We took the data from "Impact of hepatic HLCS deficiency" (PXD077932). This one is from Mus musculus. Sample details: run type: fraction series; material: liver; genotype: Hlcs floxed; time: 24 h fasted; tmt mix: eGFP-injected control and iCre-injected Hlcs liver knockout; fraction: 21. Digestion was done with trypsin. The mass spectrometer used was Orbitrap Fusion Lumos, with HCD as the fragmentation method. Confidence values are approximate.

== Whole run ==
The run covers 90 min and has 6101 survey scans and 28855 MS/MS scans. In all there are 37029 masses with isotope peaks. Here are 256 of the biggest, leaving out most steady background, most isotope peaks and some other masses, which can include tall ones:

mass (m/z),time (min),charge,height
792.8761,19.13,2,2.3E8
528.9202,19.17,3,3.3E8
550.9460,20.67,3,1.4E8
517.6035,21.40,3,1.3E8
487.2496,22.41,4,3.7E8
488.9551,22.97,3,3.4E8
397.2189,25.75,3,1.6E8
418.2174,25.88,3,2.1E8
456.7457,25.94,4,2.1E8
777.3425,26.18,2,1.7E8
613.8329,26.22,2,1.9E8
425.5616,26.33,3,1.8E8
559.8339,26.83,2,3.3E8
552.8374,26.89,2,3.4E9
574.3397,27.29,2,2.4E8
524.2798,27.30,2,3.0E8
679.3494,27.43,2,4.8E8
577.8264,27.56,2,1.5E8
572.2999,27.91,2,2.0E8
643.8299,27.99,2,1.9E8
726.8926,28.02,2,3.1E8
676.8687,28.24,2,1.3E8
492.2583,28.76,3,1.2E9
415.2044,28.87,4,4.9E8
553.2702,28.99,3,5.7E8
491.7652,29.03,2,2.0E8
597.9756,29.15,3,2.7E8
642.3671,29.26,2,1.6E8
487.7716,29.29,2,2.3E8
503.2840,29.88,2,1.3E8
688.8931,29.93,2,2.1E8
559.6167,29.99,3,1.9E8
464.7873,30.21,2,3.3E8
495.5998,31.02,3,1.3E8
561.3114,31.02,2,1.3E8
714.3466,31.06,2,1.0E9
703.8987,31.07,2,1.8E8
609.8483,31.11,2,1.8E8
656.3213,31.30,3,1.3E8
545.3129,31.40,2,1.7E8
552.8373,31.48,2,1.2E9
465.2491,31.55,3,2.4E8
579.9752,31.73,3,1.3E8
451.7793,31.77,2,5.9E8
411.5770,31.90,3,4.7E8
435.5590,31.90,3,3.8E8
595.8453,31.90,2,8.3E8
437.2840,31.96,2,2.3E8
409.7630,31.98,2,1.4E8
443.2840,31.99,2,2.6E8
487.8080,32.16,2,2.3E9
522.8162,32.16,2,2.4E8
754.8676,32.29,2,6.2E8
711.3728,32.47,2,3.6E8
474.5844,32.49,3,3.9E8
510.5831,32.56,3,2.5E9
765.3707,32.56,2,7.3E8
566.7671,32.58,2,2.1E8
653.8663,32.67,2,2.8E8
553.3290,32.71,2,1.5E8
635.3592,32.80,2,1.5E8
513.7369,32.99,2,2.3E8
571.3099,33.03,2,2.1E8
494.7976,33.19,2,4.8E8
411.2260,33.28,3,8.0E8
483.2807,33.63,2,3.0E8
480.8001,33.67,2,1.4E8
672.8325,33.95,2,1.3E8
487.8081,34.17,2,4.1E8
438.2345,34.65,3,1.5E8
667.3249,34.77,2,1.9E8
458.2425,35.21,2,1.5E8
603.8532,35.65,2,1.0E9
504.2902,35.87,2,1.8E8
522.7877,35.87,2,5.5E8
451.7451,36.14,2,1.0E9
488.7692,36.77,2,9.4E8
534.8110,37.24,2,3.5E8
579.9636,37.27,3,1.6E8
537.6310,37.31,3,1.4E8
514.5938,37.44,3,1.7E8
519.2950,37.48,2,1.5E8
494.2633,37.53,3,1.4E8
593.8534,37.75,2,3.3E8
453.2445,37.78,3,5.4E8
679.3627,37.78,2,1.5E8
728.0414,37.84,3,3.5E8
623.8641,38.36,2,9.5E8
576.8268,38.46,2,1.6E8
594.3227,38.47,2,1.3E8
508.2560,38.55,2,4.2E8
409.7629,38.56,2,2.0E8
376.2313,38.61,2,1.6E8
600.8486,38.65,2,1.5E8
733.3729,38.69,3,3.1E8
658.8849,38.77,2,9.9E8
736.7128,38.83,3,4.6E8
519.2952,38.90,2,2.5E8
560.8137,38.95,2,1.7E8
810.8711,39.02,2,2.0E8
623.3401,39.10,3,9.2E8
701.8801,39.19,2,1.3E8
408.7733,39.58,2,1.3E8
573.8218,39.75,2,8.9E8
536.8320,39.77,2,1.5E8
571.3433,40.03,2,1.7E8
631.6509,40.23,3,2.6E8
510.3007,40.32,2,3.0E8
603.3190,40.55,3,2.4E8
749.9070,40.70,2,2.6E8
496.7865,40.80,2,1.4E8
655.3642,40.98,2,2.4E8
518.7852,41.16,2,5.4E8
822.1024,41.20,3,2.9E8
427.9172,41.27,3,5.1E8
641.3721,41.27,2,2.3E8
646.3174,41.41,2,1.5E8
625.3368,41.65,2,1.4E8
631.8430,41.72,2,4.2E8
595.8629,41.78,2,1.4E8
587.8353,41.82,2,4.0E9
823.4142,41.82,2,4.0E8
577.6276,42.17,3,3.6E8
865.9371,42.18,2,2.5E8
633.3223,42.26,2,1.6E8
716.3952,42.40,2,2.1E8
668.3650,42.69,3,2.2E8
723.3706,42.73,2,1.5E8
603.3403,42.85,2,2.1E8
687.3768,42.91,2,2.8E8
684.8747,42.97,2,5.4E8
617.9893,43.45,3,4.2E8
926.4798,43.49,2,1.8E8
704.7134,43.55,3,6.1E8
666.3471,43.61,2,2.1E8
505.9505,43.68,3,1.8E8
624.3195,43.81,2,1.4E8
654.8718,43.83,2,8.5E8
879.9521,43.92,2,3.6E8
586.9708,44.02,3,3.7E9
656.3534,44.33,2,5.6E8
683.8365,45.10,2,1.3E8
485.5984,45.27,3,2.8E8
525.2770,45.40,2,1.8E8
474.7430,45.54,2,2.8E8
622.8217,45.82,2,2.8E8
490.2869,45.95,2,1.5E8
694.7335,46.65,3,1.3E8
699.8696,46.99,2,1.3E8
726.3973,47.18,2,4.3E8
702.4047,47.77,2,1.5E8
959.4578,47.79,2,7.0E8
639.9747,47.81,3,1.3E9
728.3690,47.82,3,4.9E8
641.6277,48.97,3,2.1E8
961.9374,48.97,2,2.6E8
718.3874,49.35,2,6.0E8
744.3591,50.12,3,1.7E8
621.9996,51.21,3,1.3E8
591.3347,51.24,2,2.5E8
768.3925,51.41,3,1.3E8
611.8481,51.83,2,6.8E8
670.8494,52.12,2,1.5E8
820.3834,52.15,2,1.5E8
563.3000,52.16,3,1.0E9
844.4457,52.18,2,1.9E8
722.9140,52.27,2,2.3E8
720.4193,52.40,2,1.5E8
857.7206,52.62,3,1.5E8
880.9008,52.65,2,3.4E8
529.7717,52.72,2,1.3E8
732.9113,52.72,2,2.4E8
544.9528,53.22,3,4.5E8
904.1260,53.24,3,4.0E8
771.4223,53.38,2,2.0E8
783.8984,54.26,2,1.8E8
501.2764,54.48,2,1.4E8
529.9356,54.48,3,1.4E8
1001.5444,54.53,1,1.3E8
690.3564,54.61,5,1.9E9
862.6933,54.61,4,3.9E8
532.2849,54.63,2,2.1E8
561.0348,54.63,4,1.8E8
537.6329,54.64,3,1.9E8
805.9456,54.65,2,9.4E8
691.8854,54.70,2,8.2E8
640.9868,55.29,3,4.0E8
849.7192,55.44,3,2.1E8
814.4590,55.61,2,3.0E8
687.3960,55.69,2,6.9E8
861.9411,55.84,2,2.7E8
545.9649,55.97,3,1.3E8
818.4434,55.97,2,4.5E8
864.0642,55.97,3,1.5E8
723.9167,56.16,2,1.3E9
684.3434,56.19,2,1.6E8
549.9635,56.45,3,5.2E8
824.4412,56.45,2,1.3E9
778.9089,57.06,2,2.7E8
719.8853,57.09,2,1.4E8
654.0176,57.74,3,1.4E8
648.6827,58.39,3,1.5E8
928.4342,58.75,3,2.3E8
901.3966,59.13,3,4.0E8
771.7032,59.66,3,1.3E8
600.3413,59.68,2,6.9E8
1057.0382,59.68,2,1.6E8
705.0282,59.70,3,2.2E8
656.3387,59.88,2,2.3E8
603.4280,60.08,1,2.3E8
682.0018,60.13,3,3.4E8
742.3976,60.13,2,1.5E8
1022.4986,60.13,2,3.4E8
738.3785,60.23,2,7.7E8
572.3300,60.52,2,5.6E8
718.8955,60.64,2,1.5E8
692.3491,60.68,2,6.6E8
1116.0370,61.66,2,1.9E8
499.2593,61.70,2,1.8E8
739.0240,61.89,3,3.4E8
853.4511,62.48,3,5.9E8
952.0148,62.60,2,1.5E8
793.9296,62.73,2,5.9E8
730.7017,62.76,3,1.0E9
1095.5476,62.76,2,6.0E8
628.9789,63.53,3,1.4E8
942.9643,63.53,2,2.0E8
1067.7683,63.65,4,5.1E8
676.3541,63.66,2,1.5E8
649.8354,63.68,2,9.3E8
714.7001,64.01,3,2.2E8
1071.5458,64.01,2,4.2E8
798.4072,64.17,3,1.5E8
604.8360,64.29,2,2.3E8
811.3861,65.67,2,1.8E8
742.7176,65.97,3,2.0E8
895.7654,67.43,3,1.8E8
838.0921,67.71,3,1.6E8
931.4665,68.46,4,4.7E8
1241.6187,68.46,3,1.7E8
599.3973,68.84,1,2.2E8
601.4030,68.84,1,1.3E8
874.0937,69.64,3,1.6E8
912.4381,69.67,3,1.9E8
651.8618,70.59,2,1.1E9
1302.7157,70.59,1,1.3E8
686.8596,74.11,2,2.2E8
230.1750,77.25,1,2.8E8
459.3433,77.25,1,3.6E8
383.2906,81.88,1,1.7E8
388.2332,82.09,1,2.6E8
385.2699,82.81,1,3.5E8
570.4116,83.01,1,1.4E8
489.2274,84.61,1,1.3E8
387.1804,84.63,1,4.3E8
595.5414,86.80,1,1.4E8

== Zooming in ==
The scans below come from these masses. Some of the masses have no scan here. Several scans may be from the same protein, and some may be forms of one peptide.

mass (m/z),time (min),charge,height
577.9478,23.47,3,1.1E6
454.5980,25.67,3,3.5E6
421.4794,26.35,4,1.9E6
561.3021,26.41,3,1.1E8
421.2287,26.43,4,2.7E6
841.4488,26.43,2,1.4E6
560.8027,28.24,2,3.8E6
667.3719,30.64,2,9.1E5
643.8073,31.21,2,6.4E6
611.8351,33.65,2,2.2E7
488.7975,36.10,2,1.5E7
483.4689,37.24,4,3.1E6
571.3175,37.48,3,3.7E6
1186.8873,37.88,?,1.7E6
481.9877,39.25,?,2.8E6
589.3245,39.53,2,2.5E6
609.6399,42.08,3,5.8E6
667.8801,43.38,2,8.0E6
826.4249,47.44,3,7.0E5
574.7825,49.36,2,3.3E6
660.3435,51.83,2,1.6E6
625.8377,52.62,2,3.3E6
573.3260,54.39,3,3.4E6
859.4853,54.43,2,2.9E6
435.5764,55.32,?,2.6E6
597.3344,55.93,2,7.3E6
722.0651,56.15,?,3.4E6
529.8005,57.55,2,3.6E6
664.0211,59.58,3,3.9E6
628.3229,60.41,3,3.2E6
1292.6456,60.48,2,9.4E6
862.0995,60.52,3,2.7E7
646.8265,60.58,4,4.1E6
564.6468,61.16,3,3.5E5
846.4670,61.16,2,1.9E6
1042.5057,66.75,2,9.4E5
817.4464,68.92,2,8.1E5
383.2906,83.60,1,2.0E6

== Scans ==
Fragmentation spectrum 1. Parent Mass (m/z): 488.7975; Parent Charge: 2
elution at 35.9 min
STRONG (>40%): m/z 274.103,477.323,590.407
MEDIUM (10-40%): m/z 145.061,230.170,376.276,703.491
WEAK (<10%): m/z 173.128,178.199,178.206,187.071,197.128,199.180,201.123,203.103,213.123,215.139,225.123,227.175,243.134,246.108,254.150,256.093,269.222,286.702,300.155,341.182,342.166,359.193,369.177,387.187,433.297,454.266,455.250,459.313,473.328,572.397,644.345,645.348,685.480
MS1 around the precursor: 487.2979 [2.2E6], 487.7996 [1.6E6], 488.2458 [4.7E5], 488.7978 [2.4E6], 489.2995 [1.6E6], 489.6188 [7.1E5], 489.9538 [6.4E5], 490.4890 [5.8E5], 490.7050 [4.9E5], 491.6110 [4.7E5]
Fragment ions:
376.276 y1
477.323 y2
590.407 y3
703.491 y4
145.061 b2
274.103 b3
387.187 b4
459.313 y2-H2O
572.397 y3-H2O
685.480 y4-H2O
256.093 b3-H2O
369.177 b4-H2O
246.108 a3
359.193 a4
187.071 internal GE
197.128 internal LT-H2O
199.180 internal LL-CO
215.139 internal LT
225.123 internal EL-H2O
227.175 internal LL
243.134 internal EL
300.155 internal GEL
230.170 intact tag
Top hit: SGELLTK[TMT6plex]
How sure: very high
Also possible: none
Source protein: Bile salt export pump (Abcb11, Q9QY30)

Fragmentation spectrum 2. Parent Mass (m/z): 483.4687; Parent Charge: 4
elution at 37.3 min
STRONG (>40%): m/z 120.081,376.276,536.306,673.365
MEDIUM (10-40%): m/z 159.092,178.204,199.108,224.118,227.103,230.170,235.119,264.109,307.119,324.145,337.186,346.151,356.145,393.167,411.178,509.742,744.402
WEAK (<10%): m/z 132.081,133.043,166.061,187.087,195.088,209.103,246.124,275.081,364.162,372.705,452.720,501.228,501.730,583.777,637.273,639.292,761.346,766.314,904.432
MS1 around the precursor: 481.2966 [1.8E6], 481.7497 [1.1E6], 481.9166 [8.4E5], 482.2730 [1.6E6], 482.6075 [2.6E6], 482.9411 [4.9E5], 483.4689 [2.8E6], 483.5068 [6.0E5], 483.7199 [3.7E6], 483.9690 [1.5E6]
Fragment ions:
376.276 y1
536.306 y2
673.365 y3
337.186 y3 2+
744.402 y4
372.705 y4 2+
904.432 y5
452.720 y5 2+
509.742 y6 2+
411.178 b3
637.273 b5
766.314 b6
501.228 y6-NH3 2+
393.167 b3-H2O
246.124 a2
199.108 internal PE-CO
209.103 internal AH
227.103 internal PE
235.119 internal HP
275.081 internal NC[Carbamidomethyl]
324.145 internal WH
346.151 internal HPE-H2O
356.145 internal PEE
364.162 internal HPE
120.081 imm(F)
133.043 imm(C(cam))
159.092 imm(W)
230.170 intact tag
501.730 y6-NH3 2+ 13C
Top hit: SWHPEEFNC[Carbamidomethyl]AHC[Carbamidomethyl]K[TMT6plex]
How sure: very high
Also possible: none
Source protein: PDZ and LIM domain protein 5 (Pdlim5, Q8CI51)

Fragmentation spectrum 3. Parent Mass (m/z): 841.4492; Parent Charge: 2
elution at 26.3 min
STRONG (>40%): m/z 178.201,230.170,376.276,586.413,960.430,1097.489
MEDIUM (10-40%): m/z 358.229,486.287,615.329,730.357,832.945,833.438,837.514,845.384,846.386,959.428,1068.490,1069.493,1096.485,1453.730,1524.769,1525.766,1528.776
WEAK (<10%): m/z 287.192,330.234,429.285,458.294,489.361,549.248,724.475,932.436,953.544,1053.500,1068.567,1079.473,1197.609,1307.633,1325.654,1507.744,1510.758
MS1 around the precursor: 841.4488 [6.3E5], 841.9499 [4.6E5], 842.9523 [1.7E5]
Fragment ions:
376.276 y1
489.361 y2
586.413 y3
837.514 y5
287.192 b1
358.229 b2
486.287 b3
615.329 b4
730.357 b5
845.384 b6
959.428 b7
1096.485 b8
1307.633 y9-NH3
330.234 a2
458.294 a3
1068.490 a8
230.170 intact tag
846.386 b6 13C
1069.493 a8 13C
Top hit: [TMT6plex]-GAQEDDNHPLK[TMT6plex]
How sure: very high
Also possible: none
Source protein: Cytochrome P450 2C54 (Cyp2c54, Q6XVG2)

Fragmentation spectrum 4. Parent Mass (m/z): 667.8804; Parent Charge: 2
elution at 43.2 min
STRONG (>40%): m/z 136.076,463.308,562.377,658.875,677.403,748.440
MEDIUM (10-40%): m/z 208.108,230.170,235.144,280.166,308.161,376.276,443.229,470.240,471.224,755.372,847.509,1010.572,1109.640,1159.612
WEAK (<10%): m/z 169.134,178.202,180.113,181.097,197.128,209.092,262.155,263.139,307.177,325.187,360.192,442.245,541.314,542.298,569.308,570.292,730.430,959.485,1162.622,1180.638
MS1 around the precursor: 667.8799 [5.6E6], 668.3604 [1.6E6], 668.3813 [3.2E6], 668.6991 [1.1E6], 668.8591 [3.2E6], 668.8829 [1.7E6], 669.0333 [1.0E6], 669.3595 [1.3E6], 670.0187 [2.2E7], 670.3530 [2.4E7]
Fragment ions: no ion series assigned
Top hit: no reliable match

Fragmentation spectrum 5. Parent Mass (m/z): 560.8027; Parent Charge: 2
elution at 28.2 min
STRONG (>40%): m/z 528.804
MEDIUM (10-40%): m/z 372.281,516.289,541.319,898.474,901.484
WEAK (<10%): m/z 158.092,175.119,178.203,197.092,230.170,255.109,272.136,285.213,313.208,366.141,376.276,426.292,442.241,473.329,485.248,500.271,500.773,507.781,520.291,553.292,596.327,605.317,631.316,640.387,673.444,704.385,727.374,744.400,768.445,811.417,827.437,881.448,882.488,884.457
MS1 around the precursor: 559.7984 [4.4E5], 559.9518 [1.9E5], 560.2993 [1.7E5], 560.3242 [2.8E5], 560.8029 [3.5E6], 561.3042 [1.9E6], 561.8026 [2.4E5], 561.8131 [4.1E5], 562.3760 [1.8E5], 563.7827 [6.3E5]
Fragment ions:
175.119 y1
516.289 y4
631.316 y5
744.400 y6
605.317 b3
704.385 b4
158.092 y1-NH3
272.136 y2-NH3
727.374 y6-NH3
426.292 b2-CH4SO
541.319 b3-CH4SO
640.387 b4-CH4SO
768.445 b5-CH4SO
882.488 b6-CH4SO
528.804 prec-CH4SO 2+
230.170 intact tag
Top hit: [TMT6plex]-M[Oxidation]IDVQNR
How sure: very high
Also possible: none
Source protein: GDP-L-fucose synthase (Gfus, P23591)

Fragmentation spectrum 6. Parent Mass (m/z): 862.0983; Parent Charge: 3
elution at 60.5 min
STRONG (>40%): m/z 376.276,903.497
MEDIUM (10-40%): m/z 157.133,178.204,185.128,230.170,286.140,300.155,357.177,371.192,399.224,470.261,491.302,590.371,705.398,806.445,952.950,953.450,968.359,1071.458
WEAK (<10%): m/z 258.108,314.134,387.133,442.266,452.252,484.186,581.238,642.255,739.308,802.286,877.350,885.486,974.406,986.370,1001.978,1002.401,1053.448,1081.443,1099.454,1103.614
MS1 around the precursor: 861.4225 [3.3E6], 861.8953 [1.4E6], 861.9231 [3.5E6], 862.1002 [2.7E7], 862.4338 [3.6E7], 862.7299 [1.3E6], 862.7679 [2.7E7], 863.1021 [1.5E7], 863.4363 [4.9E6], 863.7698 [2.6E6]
Fragment ions:
376.276 y1
491.302 y2
590.371 y3
705.398 y4
806.445 y5
903.497 y6
452.252 y6 2+
1103.614 y8
952.950 y15 2+
185.128 b2
399.224 b4
470.261 b5
885.486 y6-H2O
157.133 a2
442.266 a5
286.140 internal VDA
300.155 internal DAL
314.134 internal PTD
387.133 internal PC[Carbamidomethyl]E
484.186 internal PPC[Carbamidomethyl]E
581.238 internal PPPC[Carbamidomethyl]E
642.255 internal PPC[Carbamidomethyl]ESA
230.170 intact tag
953.450 y15 2+ 13C
Top hit: AIVDALPPPC[Carbamidomethyl]ESAC[Carbamidomethyl]SLPTDVDK[TMT6plex]
How sure: very high
Also possible: none
Source protein: Inorganic pyrophosphatase (Ppa1, Q9D819)

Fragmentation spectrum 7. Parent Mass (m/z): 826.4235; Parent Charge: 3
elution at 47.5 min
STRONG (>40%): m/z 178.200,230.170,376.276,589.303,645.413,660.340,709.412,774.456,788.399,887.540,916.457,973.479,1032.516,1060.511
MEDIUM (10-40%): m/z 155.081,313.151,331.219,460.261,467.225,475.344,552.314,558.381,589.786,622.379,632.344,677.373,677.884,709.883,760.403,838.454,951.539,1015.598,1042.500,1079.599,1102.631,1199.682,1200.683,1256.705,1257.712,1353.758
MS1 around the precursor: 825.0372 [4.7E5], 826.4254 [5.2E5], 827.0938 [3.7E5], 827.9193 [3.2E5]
Fragment ions:
376.276 y1
475.344 y2
622.379 y3
709.412 y4
838.454 y5
951.539 y6
1079.599 y8
632.344 y10 2+
331.219 b1
460.261 b2
589.303 b3
660.340 b4
788.399 b5
916.457 b6
973.479 b7
1060.511 b8
558.381 y3-CH4SO
645.413 y4-CH4SO
774.456 y5-CH4SO
887.540 y6-CH4SO
1015.598 y8-CH4SO
1102.631 y9-CH4SO
1199.682 y10-CH4SO
1256.705 y11-CH4SO
1353.758 y12-CH4SO
1042.500 b8-H2O
760.403 a5
1032.516 a8
155.081 internal PG
313.151 internal PSGA
467.225 internal PGPSGA
230.170 intact tag
1200.683 y10-CH4SO 13C
1257.712 y11-CH4SO 13C
Top hit: [TMT6plex]-TEEAQQGSPGPSGALESM[Oxidation]VK[TMT6plex]
How sure: very high
Also possible: none
Source protein: Kinesin family member 13B (Kif13b, A0A286YCV9)

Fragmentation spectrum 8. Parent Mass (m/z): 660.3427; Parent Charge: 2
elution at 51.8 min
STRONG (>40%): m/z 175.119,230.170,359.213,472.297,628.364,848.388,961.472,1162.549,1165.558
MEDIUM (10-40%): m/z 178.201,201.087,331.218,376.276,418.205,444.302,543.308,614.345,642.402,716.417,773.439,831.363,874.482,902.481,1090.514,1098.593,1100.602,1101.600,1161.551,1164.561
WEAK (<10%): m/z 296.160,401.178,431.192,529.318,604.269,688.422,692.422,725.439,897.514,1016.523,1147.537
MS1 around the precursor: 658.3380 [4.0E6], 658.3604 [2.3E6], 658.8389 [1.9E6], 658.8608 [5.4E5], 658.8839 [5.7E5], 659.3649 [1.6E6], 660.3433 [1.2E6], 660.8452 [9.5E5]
Fragment ions:
175.119 y1
418.205 y3
604.269 y5
848.388 y7
961.472 y8
359.213 b1
472.297 b2
716.417 b4
773.439 b5
902.481 b6
1016.523 b7
401.178 y3-NH3
831.363 y7-NH3
331.218 a1
444.302 a2
688.422 a4
874.482 a6
431.192 internal PFGE
230.170 intact tag
Top hit: [TMT6plex]-EIPFGENER
How sure: very high
Also possible: none
Source protein: Golgb1 protein (Golgb1, B2RWW2)

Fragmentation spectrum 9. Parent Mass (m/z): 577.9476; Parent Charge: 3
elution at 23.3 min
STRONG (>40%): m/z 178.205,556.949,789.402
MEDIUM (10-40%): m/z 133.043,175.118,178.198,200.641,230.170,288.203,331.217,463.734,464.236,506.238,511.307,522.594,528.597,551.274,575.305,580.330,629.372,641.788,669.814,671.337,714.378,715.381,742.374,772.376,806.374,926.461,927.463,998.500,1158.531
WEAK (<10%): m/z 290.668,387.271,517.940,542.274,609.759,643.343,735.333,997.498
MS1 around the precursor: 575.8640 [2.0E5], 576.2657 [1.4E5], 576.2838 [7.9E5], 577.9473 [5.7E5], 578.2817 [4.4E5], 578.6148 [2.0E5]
Fragment ions:
175.118 y1
288.203 y2
387.271 y3
629.372 y5
789.402 y6
926.461 y7
463.734 y7 2+
997.498 y8
331.217 b1
575.305 b3
735.333 b4
806.374 b5
772.376 y6-NH3
511.307 b3-CH4SO
671.337 b4-CH4SO
742.374 b5-CH4SO
133.043 imm(C(cam))
230.170 intact tag
998.500 y8 13C
Top hit: [TMT6plex]-TPM[Oxidation]C[Carbamidomethyl]AHC[Carbamidomethyl]NQVIR
How sure: very high
Also possible: none
Source protein: PDZ and LIM domain protein 5 (Pdlim5, Q8CI51)

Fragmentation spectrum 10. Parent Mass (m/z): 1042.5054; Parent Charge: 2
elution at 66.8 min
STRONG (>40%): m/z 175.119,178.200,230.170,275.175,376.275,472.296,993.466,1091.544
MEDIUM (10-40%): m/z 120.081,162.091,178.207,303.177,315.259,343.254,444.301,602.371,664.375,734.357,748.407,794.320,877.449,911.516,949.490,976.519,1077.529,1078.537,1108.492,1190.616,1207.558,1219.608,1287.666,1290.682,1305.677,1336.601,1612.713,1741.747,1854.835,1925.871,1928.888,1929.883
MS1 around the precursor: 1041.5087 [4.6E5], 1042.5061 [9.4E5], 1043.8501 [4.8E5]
Fragment ions:
175.119 y1
303.177 y2
993.466 y8
1108.492 y9
1207.558 y10
1336.601 y11
1612.713 y13
1741.747 y14
343.254 b1
472.296 b2
748.407 b4
877.449 b5
976.519 b6
1091.544 b7
1305.677 b9
1287.666 b9-H2O
315.259 a1
444.301 a2
120.081 imm(F)
230.170 intact tag
Top hit: [TMT6plex]-IEFEEVDITMSEEQR
How sure: very high
Also possible: none
Source protein: SH3 domain-binding glutamic acid-rich-like protein 2 (Sh3bgrl2, Q8BG73)

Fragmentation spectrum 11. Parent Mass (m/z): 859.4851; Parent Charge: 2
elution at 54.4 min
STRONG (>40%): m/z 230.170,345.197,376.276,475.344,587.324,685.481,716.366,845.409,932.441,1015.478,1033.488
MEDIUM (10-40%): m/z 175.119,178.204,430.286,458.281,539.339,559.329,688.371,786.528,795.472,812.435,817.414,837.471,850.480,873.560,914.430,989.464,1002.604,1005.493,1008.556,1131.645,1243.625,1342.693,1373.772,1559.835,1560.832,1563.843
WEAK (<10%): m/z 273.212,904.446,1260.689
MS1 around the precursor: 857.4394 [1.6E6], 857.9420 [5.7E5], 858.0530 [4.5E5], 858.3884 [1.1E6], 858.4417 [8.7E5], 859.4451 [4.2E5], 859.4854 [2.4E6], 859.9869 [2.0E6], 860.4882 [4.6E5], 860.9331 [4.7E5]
Fragment ions:
376.276 y1
475.344 y2
685.481 y4
786.528 y5
873.560 y6
1002.604 y7
1131.645 y8
1260.689 y9
1373.772 y10
345.197 b1
458.281 b2
587.324 b3
716.366 b4
845.409 b5
932.441 b6
1033.488 b7
1243.625 b9
1342.693 b10
914.430 b6-H2O
1015.478 b7-H2O
430.286 a2
559.329 a3
688.371 a4
817.414 a5
904.446 a6
1005.493 a7
850.480 prec-H2O 2+
230.170 intact tag
Top hit: [TMT6plex]-DLEEESTPIVK[TMT6plex]
How sure: very high
Also possible: none
Source protein: Endoplasmic reticulum transmembrane helix translocase (Atp13a1, Q9EPE9)

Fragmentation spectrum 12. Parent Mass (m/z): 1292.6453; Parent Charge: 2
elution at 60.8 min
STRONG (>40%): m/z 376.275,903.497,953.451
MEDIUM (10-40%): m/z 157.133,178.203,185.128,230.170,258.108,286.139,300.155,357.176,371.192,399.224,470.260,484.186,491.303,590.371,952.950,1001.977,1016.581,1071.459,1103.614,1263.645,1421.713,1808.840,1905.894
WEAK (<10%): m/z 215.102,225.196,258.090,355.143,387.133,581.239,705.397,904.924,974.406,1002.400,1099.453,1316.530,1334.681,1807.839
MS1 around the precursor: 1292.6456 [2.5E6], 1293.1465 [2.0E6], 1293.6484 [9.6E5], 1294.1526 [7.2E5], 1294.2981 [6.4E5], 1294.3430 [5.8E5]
The same neutral mass as scan 6, at another charge and at about the same time. The peaks in common include scan 6's b5, y1, y2, y3, y4, y6, y8 and y15 2+.
Fragment ions:
376.275 y1
491.303 y2
590.371 y3
705.397 y4
903.497 y6
1016.581 y7
1103.614 y8
1263.645 y9
1334.681 y10
1421.713 y11
1807.839 y14
952.950 y15 2+
185.128 b2
399.224 b4
470.260 b5
157.133 a2
215.102 internal VD
258.090 internal PC[Carbamidomethyl]
286.139 internal VDA
300.155 internal DAL
355.143 internal PPC[Carbamidomethyl]
387.133 internal PC[Carbamidomethyl]E
484.186 internal PPC[Carbamidomethyl]E
581.239 internal PPPC[Carbamidomethyl]E
230.170 intact tag
953.451 y15 2+ 13C
Top hit: AIVDALPPPC[Carbamidomethyl]ESAC[Carbamidomethyl]SLPTDVDK[TMT6plex]
How sure: very high
Also possible: none
Source protein: Inorganic pyrophosphatase (Ppa1, Q9D819)

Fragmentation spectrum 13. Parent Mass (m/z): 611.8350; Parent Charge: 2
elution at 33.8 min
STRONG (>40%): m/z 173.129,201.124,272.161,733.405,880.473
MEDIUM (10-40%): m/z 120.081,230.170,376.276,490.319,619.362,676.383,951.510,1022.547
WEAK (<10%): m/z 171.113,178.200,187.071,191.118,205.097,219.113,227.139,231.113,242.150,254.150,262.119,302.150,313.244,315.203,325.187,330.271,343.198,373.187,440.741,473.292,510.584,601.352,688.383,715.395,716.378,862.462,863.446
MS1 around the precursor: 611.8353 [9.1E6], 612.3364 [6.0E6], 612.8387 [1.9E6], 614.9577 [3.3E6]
Fragment ions:
376.276 y1
490.319 y2
619.362 y3
676.383 y4
733.405 y5
880.473 y6
440.741 y6 2+
951.510 y7
1022.547 y8
201.124 b2
272.161 b3
343.198 b4
473.292 y2-NH3
601.352 y3-H2O
715.395 y5-H2O
716.378 y5-NH3
862.462 y6-H2O
863.446 y6-NH3
254.150 b3-H2O
325.187 b4-H2O
173.129 a2
315.203 a4
171.113 internal VA
187.071 internal GE
191.118 internal AF-CO
205.097 internal FG
219.113 internal AF
242.150 internal VAA
262.119 internal FGG
120.081 imm(F)
230.170 intact tag
Top hit: TVAAFGGENK[TMT6plex]
How sure: very high
Also possible: none
Source protein: Bile salt export pump (Abcb11, Q9QY30)

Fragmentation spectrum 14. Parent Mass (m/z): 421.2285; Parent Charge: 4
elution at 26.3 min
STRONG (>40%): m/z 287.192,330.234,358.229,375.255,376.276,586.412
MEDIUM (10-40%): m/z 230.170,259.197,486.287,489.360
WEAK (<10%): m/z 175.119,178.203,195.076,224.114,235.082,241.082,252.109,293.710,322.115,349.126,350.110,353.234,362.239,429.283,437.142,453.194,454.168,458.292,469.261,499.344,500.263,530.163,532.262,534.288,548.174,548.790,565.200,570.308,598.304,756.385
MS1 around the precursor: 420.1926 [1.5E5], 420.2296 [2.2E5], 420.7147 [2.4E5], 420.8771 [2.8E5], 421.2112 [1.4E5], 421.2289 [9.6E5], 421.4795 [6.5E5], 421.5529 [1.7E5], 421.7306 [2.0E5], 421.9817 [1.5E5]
The same neutral mass as scan 3, in a different charge state and at about the same time. The peaks in common include that scan's b1, b2, b3, y1, y2 and y3.
Fragment ions:
376.276 y1
489.360 y2
586.412 y3
293.710 y3 2+
362.239 y4 2+
534.288 y7 2+
287.192 b1
358.229 b2
486.287 b3
469.261 b3-NH3
598.304 b4-NH3
259.197 a1
330.234 a2
458.292 a3
224.114 internal NH-CO
252.109 internal NH
230.170 intact tag
Top hit: [TMT6plex]-GAQEDDNHPLK[TMT6plex]
How sure: very high
Also possible: none
Source protein: Cytochrome P450 2C54 (Cyp2c54, Q6XVG2)

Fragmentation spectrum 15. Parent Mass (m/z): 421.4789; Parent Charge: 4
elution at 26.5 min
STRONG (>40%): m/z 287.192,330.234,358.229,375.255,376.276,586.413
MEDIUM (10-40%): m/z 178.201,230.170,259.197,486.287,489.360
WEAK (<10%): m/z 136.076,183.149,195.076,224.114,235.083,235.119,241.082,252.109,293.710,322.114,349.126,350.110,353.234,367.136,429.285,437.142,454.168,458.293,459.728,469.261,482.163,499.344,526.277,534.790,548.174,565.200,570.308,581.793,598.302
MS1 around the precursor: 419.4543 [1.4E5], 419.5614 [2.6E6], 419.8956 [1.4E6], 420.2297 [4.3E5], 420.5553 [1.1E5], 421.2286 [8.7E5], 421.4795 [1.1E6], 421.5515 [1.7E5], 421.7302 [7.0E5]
Fragment ions:
376.276 y1
489.360 y2
586.413 y3
293.710 y3 2+
287.192 b1
358.229 b2
486.287 b3
469.261 b3-NH3
598.302 b4-NH3
259.197 a1
330.234 a2
458.293 a3
224.114 internal NH-CO
235.119 internal HP
252.109 internal NH
367.136 internal DNH
482.163 internal DDNH
230.170 intact tag
Top hit: [TMT6plex]-GAQEDDNHPLK[TMT6plex] selected as M+1
How sure: very high
Also possible: none
Source protein: Cytochrome P450 2C54 (Cyp2c54, Q6XVG2)

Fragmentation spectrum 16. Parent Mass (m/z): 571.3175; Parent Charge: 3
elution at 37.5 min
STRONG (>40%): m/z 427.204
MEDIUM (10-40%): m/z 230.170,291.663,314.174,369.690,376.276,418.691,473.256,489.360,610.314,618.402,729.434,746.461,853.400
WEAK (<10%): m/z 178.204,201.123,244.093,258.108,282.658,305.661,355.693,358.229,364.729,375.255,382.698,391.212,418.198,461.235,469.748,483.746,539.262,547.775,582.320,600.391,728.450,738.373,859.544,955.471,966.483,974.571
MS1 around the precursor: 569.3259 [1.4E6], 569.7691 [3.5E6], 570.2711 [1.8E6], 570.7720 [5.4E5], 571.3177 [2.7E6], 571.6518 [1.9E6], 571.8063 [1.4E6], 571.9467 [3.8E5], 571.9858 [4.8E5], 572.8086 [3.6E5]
Fragment ions:
376.276 y1
489.360 y2
618.402 y3
746.461 y4
859.544 y5
974.571 y6
358.229 b1
473.256 b2
610.314 b3
305.661 b3 2+
738.373 b4
369.690 b4 2+
853.400 b5
427.204 b5 2+
966.483 b6
483.746 b6 2+
547.775 b7 2+
600.391 y3-H2O
728.450 y4-H2O
729.434 y4-NH3
364.729 y4-H2O 2+
418.198 b5-H2O 2+
418.691 b5-NH3 2+
539.262 b7-NH3 2+
582.320 a3
244.093 internal QD
258.108 internal QE
230.170 intact tag
Top hit: [TMT6plex]-QDHQDIQELK[TMT6plex]
How sure: very high
Also possible: none
Source protein: Folylpolyglutamate synthase, mitochondrial (Fpgs, P48760)

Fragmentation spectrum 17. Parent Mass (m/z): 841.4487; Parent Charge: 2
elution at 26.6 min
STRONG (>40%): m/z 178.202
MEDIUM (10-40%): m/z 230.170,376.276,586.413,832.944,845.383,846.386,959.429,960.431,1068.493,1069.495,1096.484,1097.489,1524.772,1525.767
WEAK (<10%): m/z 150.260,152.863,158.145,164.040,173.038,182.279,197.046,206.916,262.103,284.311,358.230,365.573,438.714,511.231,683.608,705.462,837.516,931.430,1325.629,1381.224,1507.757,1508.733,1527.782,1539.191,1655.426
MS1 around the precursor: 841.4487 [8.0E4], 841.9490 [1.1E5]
The same precursor as scan 3 and at about the same time. Recurring here: scan 3's b2, b6, b7, b8, y1, y3 and y5.
Fragment ions:
376.276 y1
586.413 y3
837.516 y5
358.230 b2
845.383 b6
959.429 b7
1096.484 b8
705.462 y4-H2O
931.430 a7
1068.493 a8
832.944 prec-NH3 2+
230.170 intact tag
846.386 b6 13C
Top hit: [TMT6plex]-GAQEDDNHPLK[TMT6plex]
How sure: very high
Also possible: none
Source protein: Cytochrome P450 2C54 (Cyp2c54, Q6XVG2)

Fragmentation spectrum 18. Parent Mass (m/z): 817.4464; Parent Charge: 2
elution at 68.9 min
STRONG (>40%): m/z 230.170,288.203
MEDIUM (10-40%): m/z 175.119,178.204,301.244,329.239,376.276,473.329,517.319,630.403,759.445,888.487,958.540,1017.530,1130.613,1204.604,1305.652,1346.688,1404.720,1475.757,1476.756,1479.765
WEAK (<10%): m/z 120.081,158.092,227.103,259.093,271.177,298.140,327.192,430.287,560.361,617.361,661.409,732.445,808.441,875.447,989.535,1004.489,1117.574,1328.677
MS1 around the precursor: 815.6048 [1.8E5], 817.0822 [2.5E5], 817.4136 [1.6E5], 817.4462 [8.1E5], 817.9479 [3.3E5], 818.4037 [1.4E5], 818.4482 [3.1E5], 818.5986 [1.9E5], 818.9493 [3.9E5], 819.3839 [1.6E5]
Fragment ions:
175.119 y1
288.203 y2
617.361 y5
875.447 y7
1004.489 y8
1117.574 y9
1204.604 y10
1305.652 y11
329.239 b1
430.287 b2
517.319 b3
630.403 b4
759.445 b5
888.487 b6
1017.530 b7
1130.613 b8
1346.688 b10
158.092 y1-NH3
271.177 y2-NH3
1328.677 b10-H2O
301.244 a1
989.535 a7
808.441 prec-H2O 2+
259.093 internal EE
230.170 intact tag
Top hit: [TMT6plex]-VTSLEEELTDLR
How sure: very high
Also possible: none
Source protein: FK506-binding protein 15 (Fkbp15, Q6P9Q6)

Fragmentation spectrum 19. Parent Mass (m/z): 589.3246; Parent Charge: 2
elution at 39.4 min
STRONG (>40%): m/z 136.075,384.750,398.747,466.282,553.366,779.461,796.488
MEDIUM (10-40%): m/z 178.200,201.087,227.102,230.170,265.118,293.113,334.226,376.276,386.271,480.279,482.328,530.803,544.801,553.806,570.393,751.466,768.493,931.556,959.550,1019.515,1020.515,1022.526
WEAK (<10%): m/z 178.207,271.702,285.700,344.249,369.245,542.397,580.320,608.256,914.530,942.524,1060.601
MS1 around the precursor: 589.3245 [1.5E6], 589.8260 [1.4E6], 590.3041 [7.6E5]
Fragment ions:
608.256 y5
386.271 b1
570.393 b3
334.226 b4 2+
796.488 b5
398.747 b5 2+
959.550 b6
480.279 b6 2+
544.801 b7 2+
201.087 y2-H2O
482.328 b2-NH3
553.366 b3-NH3
779.461 b5-NH3
942.524 b6-NH3
542.397 a3
768.493 a5
931.556 a6
580.320 prec-H2O 2+
227.102 internal PE
265.118 internal EY-CO
293.113 internal EY
136.075 imm(Y)
230.170 intact tag
Top hit: [TMT6plex]-RLAPEYEA
How sure: very high
Also possible: none
Source protein: Protein disulfide-isomerase A3 (Pdia3, P27773)

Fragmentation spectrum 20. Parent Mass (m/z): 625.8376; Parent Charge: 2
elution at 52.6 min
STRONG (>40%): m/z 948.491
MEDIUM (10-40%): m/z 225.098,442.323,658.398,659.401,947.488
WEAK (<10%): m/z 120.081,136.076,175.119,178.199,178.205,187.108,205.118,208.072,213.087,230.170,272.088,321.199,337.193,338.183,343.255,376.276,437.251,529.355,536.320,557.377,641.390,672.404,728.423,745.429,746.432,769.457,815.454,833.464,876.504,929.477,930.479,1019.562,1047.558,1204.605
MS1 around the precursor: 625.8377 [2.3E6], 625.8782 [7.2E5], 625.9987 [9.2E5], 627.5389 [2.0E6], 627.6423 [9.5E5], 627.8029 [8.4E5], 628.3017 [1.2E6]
Fragment ions:
205.118 y2
343.255 b1
442.323 b2
529.355 b3
658.398 b4
745.429 b5
947.488 b7
187.108 y2-H2O
929.477 b7-H2O
230.170 intact tag
Top hit: [TMT6plex]-LVSESSDVVS
How sure: very high
Also possible: none
Source protein: Keratin, type II cytoskeletal 8 (Krt8, P11679) (or a close relative)

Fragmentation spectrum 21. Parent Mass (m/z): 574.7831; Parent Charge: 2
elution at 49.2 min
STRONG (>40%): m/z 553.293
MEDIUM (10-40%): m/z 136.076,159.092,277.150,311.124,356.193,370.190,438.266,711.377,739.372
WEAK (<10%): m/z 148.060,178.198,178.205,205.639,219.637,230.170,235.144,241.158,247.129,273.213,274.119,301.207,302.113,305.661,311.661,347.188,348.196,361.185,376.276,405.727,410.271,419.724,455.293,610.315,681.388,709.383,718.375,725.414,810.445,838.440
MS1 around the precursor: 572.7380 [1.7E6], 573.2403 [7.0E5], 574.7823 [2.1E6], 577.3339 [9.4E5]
Fragment ions:
148.060 y1
311.124 y2
301.207 b1
438.266 b2
553.293 b3
739.372 b4
370.190 b4 2+
838.440 b5
419.724 b5 2+
361.185 b4-H2O 2+
273.213 a1
410.271 a2
711.377 a4
810.445 a5
274.119 internal DW-CO
302.113 internal DW
136.076 imm(Y)
159.092 imm(W)
230.170 intact tag
Top hit: [TMT6plex]-AHDWVYE
How sure: very high
Also possible: none
Source protein: Nucleoside diphosphate kinase B (Nme2, Q01768)

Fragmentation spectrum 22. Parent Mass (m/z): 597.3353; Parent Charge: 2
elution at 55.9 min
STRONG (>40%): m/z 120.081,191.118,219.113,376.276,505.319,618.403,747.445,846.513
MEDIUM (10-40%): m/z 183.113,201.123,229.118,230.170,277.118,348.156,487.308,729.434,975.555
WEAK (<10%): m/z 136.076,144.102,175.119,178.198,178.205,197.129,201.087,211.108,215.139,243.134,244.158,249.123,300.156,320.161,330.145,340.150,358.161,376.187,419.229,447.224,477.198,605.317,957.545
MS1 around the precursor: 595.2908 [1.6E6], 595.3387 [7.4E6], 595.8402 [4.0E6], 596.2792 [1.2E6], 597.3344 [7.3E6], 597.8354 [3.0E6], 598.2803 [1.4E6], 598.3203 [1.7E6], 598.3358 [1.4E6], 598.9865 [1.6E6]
Fragment ions:
376.276 y1
505.319 y2
618.403 y3
747.445 y4
846.513 y5
975.555 y6
219.113 b2
348.156 b3
447.224 b4
487.308 y2-H2O
729.434 y4-H2O
957.545 y6-H2O
330.145 b3-H2O
191.118 a2
320.161 a3
419.229 a4
201.123 internal EV-CO
211.108 internal EV-H2O
215.139 internal EL-CO
229.118 internal EV
243.134 internal EL
249.123 internal FE-CO
277.118 internal FE
340.150 internal EVE-H2O
358.161 internal EVE
376.187 internal FEV
120.081 imm(F)
230.170 intact tag
Top hit: AFEVELEK[TMT6plex]
How sure: very high
Also possible: none
Source protein: Bile salt export pump (Abcb11, Q9QY30)

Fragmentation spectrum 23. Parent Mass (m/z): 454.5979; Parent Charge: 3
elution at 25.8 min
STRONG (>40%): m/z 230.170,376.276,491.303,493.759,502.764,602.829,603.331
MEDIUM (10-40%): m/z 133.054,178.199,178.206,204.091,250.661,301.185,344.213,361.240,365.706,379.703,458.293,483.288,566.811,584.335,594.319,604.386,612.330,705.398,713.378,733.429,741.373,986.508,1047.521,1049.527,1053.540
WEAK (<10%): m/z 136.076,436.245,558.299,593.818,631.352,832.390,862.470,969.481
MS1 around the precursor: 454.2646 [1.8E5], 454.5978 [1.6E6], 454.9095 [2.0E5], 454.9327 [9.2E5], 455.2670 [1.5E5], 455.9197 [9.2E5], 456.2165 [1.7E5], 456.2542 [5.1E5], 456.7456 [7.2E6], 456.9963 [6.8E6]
Fragment ions:
376.276 y1
491.303 y2
604.386 y3
733.429 y4
862.470 y5
344.213 b1
250.661 b2 2+
379.703 b4 2+
436.245 b5 2+
986.508 b6
493.759 b6 2+
483.288 b2-NH3
612.330 b3-NH3
741.373 b4-NH3
969.481 b6-NH3
230.170 intact tag
Top hit: [TMT6plex]-NREELDK[TMT6plex]
How sure: very high
Also possible: none
Source protein: Keratin, type I cytoskeletal 18 (Krt18, P05784) (or a close relative)

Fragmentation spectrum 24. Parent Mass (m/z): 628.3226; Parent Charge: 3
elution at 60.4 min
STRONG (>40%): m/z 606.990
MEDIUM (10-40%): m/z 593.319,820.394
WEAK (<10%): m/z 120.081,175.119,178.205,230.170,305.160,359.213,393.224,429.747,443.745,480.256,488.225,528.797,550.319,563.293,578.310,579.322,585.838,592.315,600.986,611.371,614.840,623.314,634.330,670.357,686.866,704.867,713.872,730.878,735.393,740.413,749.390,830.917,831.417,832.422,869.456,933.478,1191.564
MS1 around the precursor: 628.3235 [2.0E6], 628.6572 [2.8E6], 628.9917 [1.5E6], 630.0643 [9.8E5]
Fragment ions:
175.119 y1
393.224 y3
480.256 y4
359.213 b1
443.745 b5 2+
528.797 b7 2+
593.319 b8 2+
305.160 y2-NH3
563.293 y5-CH4SO
634.330 y6-CH4SO
820.394 y8-CH4SO
933.478 y9-CH4SO
1191.564 y11-CH4SO
611.371 b3-NH3
740.413 b4-NH3
869.456 b5-NH3
606.990 prec-CH4SO 3+
120.081 imm(F)
230.170 intact tag
Top hit: [TMT6plex]-ELREELGEAM[Oxidation]SAFR
How sure: very high
Also possible: none
Source protein: U8 snoRNA-decapping enzyme (Nudt16, Q6P3D0)

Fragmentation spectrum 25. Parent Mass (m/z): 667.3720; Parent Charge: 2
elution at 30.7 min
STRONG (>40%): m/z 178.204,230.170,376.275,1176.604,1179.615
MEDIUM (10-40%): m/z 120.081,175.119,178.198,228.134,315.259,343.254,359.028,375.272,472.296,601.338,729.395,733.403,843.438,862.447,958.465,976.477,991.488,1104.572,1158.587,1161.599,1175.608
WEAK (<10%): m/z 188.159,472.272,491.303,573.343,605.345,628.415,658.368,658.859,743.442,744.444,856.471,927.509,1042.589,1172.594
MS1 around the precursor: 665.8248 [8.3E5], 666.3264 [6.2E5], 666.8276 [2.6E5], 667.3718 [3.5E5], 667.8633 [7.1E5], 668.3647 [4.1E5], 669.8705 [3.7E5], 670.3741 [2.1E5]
Fragment ions:
376.275 y1
491.303 y2
605.345 y3
733.403 y4
862.447 y5
991.488 y6
343.254 b1
472.296 b2
601.338 b3
729.395 b4
843.438 b5
958.465 b6
315.259 a1
573.343 a3
658.368 prec-H2O 2+
658.859 prec-NH3 2+
230.170 intact tag
Top hit: [TMT6plex]-IEEQNDK[TMT6plex]
How sure: very high
Also possible: none
Source protein: FK506-binding protein 15 (Fkbp15, Q6P9Q6)

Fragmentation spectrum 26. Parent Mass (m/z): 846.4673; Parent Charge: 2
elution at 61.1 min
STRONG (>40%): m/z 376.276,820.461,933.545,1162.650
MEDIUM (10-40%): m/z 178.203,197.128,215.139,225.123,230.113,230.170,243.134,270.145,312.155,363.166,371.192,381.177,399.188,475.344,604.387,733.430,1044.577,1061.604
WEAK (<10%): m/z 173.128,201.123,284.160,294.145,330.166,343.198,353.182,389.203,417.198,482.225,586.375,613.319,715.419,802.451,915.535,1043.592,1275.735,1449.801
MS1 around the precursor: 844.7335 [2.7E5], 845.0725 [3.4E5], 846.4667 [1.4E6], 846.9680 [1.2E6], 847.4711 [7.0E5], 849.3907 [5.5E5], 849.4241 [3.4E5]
Fragment ions:
376.276 y1
475.344 y2
604.387 y3
733.430 y4
820.461 y5
933.545 y6
1061.604 y7
1162.650 y8
1275.735 y9
1449.801 y11
243.134 b2
330.166 b3
417.198 b4
586.375 y3-H2O
715.419 y4-H2O
802.451 y5-H2O
915.535 y6-H2O
1043.592 y7-H2O
1044.577 y7-NH3
225.123 b2-H2O
312.155 b3-H2O
399.188 b4-H2O
613.319 b6-H2O
215.139 a2
389.203 a4
173.128 internal IS-CO
201.123 internal IS
230.113 internal TQ
343.198 internal LTQ
230.170 intact tag
Top hit: EISSLTQLSEEVK[TMT6plex]
How sure: very high
Also possible: none
Source protein: Golgb1 protein (Golgb1, B2RWW2)

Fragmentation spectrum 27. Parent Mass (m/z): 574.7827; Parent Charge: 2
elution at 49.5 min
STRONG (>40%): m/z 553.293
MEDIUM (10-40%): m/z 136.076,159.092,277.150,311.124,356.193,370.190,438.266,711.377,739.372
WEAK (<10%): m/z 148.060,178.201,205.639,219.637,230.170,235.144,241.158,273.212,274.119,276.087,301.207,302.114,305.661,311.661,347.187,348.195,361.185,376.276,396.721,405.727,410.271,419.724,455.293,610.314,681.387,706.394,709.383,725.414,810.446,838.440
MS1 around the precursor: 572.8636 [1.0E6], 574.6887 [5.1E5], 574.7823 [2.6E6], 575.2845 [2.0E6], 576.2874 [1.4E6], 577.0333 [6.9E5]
The same precursor as scan 21 and at about the same time. Shared peaks include scan 21's b2, b3, b4, b4 2+, b5, b5 2+, y1 and y2.
Fragment ions:
148.060 y1
311.124 y2
301.207 b1
438.266 b2
553.293 b3
739.372 b4
370.190 b4 2+
838.440 b5
419.724 b5 2+
361.185 b4-H2O 2+
273.212 a1
410.271 a2
711.377 a4
810.446 a5
274.119 internal DW-CO
302.114 internal DW
136.076 imm(Y)
159.092 imm(W)
230.170 intact tag
Top hit: [TMT6plex]-AHDWVYE
How sure: very high
Also possible: none
Source protein: Nucleoside diphosphate kinase B (Nme2, Q01768)

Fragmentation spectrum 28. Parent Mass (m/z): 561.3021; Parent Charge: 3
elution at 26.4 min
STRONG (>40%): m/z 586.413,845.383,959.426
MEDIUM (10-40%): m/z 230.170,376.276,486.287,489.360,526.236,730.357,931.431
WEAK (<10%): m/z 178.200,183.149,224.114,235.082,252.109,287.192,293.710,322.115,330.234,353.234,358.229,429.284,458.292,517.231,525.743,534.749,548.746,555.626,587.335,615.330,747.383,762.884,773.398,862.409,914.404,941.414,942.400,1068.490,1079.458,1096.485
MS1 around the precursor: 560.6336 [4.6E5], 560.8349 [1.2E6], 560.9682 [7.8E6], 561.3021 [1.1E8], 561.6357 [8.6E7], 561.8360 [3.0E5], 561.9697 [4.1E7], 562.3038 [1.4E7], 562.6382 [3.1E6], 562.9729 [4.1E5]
Same neutral mass as scan 14, at another charge and at about the same time. Shared peaks include that scan's b1, b2, b3, y1, y2, y3 and y3 2+.
Fragment ions:
376.276 y1
489.360 y2
586.413 y3
293.710 y3 2+
287.192 b1
358.229 b2
486.287 b3
615.330 b4
730.357 b5
845.383 b6
959.426 b7
1096.485 b8
548.746 b8 2+
941.414 b7-H2O
942.400 b7-NH3
1079.458 b8-NH3
330.234 a2
458.292 a3
587.335 a4
931.431 a7
1068.490 a8
555.626 prec-NH3 3+
224.114 internal NH-CO
252.109 internal NH
230.170 intact tag
Top hit: [TMT6plex]-GAQEDDNHPLK[TMT6plex]
How sure: very high
Also possible: none
Source protein: Cytochrome P450 2C54 (Cyp2c54, Q6XVG2)

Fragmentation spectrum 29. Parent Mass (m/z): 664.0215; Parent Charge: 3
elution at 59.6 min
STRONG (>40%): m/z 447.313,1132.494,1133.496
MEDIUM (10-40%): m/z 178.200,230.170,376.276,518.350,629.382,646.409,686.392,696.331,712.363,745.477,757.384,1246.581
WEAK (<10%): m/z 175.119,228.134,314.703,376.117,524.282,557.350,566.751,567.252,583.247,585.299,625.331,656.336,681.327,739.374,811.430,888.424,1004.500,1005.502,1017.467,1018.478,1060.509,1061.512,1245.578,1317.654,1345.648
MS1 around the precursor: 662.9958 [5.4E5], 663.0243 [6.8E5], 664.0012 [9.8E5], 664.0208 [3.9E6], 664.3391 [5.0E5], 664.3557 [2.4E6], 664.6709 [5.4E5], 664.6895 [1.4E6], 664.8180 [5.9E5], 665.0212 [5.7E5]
Fragment ions:
376.276 y1
447.313 y2
518.350 y3
646.409 y4
745.477 y5
585.299 b5
656.336 b6
757.384 b7
888.424 b8
1017.467 b9
1132.494 b10
566.751 b10 2+
1245.578 b11
629.382 y4-NH3
739.374 b7-H2O
228.134 internal VQ
376.117 internal MED
230.170 intact tag
1133.496 b10 13C
Top hit: LGREEATMEDIVQAAK[TMT6plex]
How sure: very high
Also possible: none
Source protein: Bile salt export pump (Abcb11, Q9QY30)

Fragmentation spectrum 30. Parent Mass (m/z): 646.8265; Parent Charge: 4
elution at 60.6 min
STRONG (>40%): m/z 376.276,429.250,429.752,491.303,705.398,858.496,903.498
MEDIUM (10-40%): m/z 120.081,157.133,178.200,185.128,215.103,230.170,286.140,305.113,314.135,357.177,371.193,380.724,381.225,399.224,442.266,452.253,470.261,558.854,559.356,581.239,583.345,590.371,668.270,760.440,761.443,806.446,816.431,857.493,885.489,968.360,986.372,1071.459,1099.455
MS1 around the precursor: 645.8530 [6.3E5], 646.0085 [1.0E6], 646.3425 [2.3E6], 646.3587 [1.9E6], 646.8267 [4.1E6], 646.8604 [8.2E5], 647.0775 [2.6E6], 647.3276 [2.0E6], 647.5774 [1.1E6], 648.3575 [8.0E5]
Same neutral mass as scan 12, in a different charge state and at about the same time. The peaks in common include scan 12's b2, b4, b5, y1, y2, y3, y4 and y6.
Fragment ions:
376.276 y1
491.303 y2
590.371 y3
705.398 y4
806.446 y5
903.498 y6
452.253 y6 2+
185.128 b2
399.224 b4
470.261 b5
583.345 b6
885.489 y6-H2O
157.133 a2
442.266 a5
215.103 internal VD
286.140 internal VDA
314.135 internal PTD
581.239 internal PPPC[Carbamidomethyl]E
668.270 internal PPPC[Carbamidomethyl]ES
230.170 intact tag
Top hit: AIVDALPPPC[Carbamidomethyl]ESAC[Carbamidomethyl]SLPTDVDK[TMT6plex]
How sure: high
Also possible: none
Source protein: Inorganic pyrophosphatase (Ppa1, Q9D819)

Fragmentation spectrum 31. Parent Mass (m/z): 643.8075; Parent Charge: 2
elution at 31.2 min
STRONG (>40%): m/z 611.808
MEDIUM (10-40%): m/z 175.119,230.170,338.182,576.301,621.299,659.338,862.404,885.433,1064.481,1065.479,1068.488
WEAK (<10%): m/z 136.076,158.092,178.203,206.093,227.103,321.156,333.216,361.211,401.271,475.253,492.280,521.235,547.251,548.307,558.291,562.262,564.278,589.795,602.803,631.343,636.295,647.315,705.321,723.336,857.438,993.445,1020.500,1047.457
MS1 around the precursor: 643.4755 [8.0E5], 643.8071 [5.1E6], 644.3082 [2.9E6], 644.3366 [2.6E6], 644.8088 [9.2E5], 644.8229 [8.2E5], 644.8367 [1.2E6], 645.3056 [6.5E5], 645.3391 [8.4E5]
Fragment ions:
175.119 y1
338.182 y2
564.278 y4
361.211 b1
475.253 b3
576.301 b4
723.336 b5
158.092 y1-NH3
321.156 y2-NH3
547.251 y4-NH3
647.315 y5-CH4SO
862.404 y8-CH4SO
558.291 b4-H2O
659.338 b5-CH4SO
705.321 b5-H2O
885.433 b7-CH4SO
333.216 a1
548.307 a4
611.808 prec-CH4SO 2+
136.076 imm(Y)
230.170 intact tag
Top hit: [TMT6plex]-MGGTM[Oxidation]PEYR
How sure: very high
Also possible: none
Source protein: Glycine N-acyltransferase (Glyat, Q91XE0)

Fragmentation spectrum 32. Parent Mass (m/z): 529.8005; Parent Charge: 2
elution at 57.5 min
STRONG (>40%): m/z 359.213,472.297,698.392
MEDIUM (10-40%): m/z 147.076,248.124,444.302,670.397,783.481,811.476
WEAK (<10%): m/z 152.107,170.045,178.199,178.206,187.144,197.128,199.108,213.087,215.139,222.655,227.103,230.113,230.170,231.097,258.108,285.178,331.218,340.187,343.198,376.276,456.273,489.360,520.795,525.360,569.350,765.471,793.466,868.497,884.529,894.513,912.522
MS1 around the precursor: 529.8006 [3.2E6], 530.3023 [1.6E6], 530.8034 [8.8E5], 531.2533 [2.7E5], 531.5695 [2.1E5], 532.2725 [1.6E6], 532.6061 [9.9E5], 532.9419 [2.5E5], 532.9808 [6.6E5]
Fragment ions:
147.076 y1
248.124 y2
359.213 b1
472.297 b2
569.350 b3
698.392 b4
811.476 b5
912.522 b6
230.113 y2-H2O
231.097 y2-NH3
343.198 y3-H2O
793.466 b5-H2O
894.513 b6-H2O
331.218 a1
444.302 a2
670.397 a4
783.481 a5
884.529 a6
520.795 prec-H2O 2+
187.144 internal LT-CO
197.128 internal LT-H2O
199.108 internal PE-CO
215.139 internal LT
227.103 internal PE
340.187 internal IPE
230.170 intact tag
Top hit: [TMT6plex]-EIPELTQ
How sure: very high
Also possible: none
Source protein: Fas apoptotic inhibitory molecule 1 (Faim, Q9WUD8)

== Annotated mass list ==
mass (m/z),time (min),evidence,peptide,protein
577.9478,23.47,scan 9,[TMT6plex]-TPM[Oxidation]C[Carbamidomethyl]AHC[Carbamidomethyl]NQVIR,Pdlim5
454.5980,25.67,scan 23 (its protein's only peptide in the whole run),[TMT6plex]-NREELDK[TMT6plex],Krt18 (or a close relative) (rests on one peptide)
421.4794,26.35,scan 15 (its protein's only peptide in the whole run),[TMT6plex]-GAQEDDNHPLK[TMT6plex] selected as M+1,Cyp2c54 (rests on one peptide)
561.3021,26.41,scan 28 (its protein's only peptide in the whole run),[TMT6plex]-GAQEDDNHPLK[TMT6plex],Cyp2c54 (rests on one peptide)
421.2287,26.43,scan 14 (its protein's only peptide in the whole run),[TMT6plex]-GAQEDDNHPLK[TMT6plex],Cyp2c54 (rests on one peptide)
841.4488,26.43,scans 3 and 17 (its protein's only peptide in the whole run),[TMT6plex]-GAQEDDNHPLK[TMT6plex],Cyp2c54 (rests on one peptide)
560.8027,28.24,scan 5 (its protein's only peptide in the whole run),[TMT6plex]-M[Oxidation]IDVQNR,Gfus (rests on one peptide)
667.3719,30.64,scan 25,[TMT6plex]-IEEQNDK[TMT6plex],Fkbp15
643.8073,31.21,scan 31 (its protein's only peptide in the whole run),[TMT6plex]-MGGTM[Oxidation]PEYR,Glyat (rests on one peptide)
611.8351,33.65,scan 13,TVAAFGGENK[TMT6plex],Abcb11
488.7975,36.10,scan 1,SGELLTK[TMT6plex],Abcb11
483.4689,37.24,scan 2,SWHPEEFNC[Carbamidomethyl]AHC[Carbamidomethyl]K[TMT6plex],Pdlim5
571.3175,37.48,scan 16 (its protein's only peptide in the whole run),[TMT6plex]-QDHQDIQELK[TMT6plex],Fpgs (rests on one peptide)
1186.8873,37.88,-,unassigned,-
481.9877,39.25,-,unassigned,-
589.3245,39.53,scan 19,[TMT6plex]-RLAPEYEA,Pdia3
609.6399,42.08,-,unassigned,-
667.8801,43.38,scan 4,unassigned,-
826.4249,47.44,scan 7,[TMT6plex]-TEEAQQGSPGPSGALESM[Oxidation]VK[TMT6plex],Kif13b
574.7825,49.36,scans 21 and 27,[TMT6plex]-AHDWVYE,Nme2
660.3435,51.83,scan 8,[TMT6plex]-EIPFGENER,Golgb1
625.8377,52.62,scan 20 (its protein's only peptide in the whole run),[TMT6plex]-LVSESSDVVS,Krt8 (or a close relative) (rests on one peptide)
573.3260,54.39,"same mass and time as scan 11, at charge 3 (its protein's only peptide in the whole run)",[TMT6plex]-DLEEESTPIVK[TMT6plex],Atp13a1 (rests on one peptide)
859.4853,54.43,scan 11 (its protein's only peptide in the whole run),[TMT6plex]-DLEEESTPIVK[TMT6plex],Atp13a1 (rests on one peptide)
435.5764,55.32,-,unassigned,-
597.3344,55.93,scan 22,AFEVELEK[TMT6plex],Abcb11
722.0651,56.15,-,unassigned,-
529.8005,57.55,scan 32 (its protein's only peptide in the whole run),[TMT6plex]-EIPELTQ,Faim (rests on one peptide)
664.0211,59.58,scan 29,LGREEATMEDIVQAAK[TMT6plex],Abcb11
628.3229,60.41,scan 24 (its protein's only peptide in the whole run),[TMT6plex]-ELREELGEAM[Oxidation]SAFR,Nudt16 (rests on one peptide)
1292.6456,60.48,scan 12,AIVDALPPPC[Carbamidomethyl]ESAC[Carbamidomethyl]SLPTDVDK[TMT6plex],Ppa1
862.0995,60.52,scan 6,AIVDALPPPC[Carbamidomethyl]ESAC[Carbamidomethyl]SLPTDVDK[TMT6plex],Ppa1
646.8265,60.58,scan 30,AIVDALPPPC[Carbamidomethyl]ESAC[Carbamidomethyl]SLPTDVDK[TMT6plex],Ppa1
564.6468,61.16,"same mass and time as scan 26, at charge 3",EISSLTQLSEEVK[TMT6plex],Golgb1
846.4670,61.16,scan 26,EISSLTQLSEEVK[TMT6plex],Golgb1
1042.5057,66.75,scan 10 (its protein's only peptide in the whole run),[TMT6plex]-IEFEEVDITMSEEQR,Sh3bgrl2 (rests on one peptide)
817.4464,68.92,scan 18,[TMT6plex]-VTSLEEELTDLR,Fkbp15
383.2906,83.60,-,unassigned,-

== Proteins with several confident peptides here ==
- Scans 1, 13, 22 and 29: 4 peptides of Bile salt export pump (Abcb11, Q9QY30). These scans cover residues 290-299, 518-533, 823-829 and 962-969 of its 1321 residues.
- Scans 2 and 9: 2 peptides of PDZ and LIM domain protein 5 (Pdlim5, Q8CI51). These scans cover residues 412-423 and 433-445 of its 591 residues.
- Scans 8 and 26: 2 peptides of Golgb1 protein (Golgb1, B2RWW2). These scans cover residues 718-730 and 1020-1028 of its 3238 residues.
- Scans 18 and 25: 2 peptides of FK506-binding protein 15 (Fkbp15, Q6P9Q6). These scans cover residues 586-592 and 720-731 of its 1216 residues.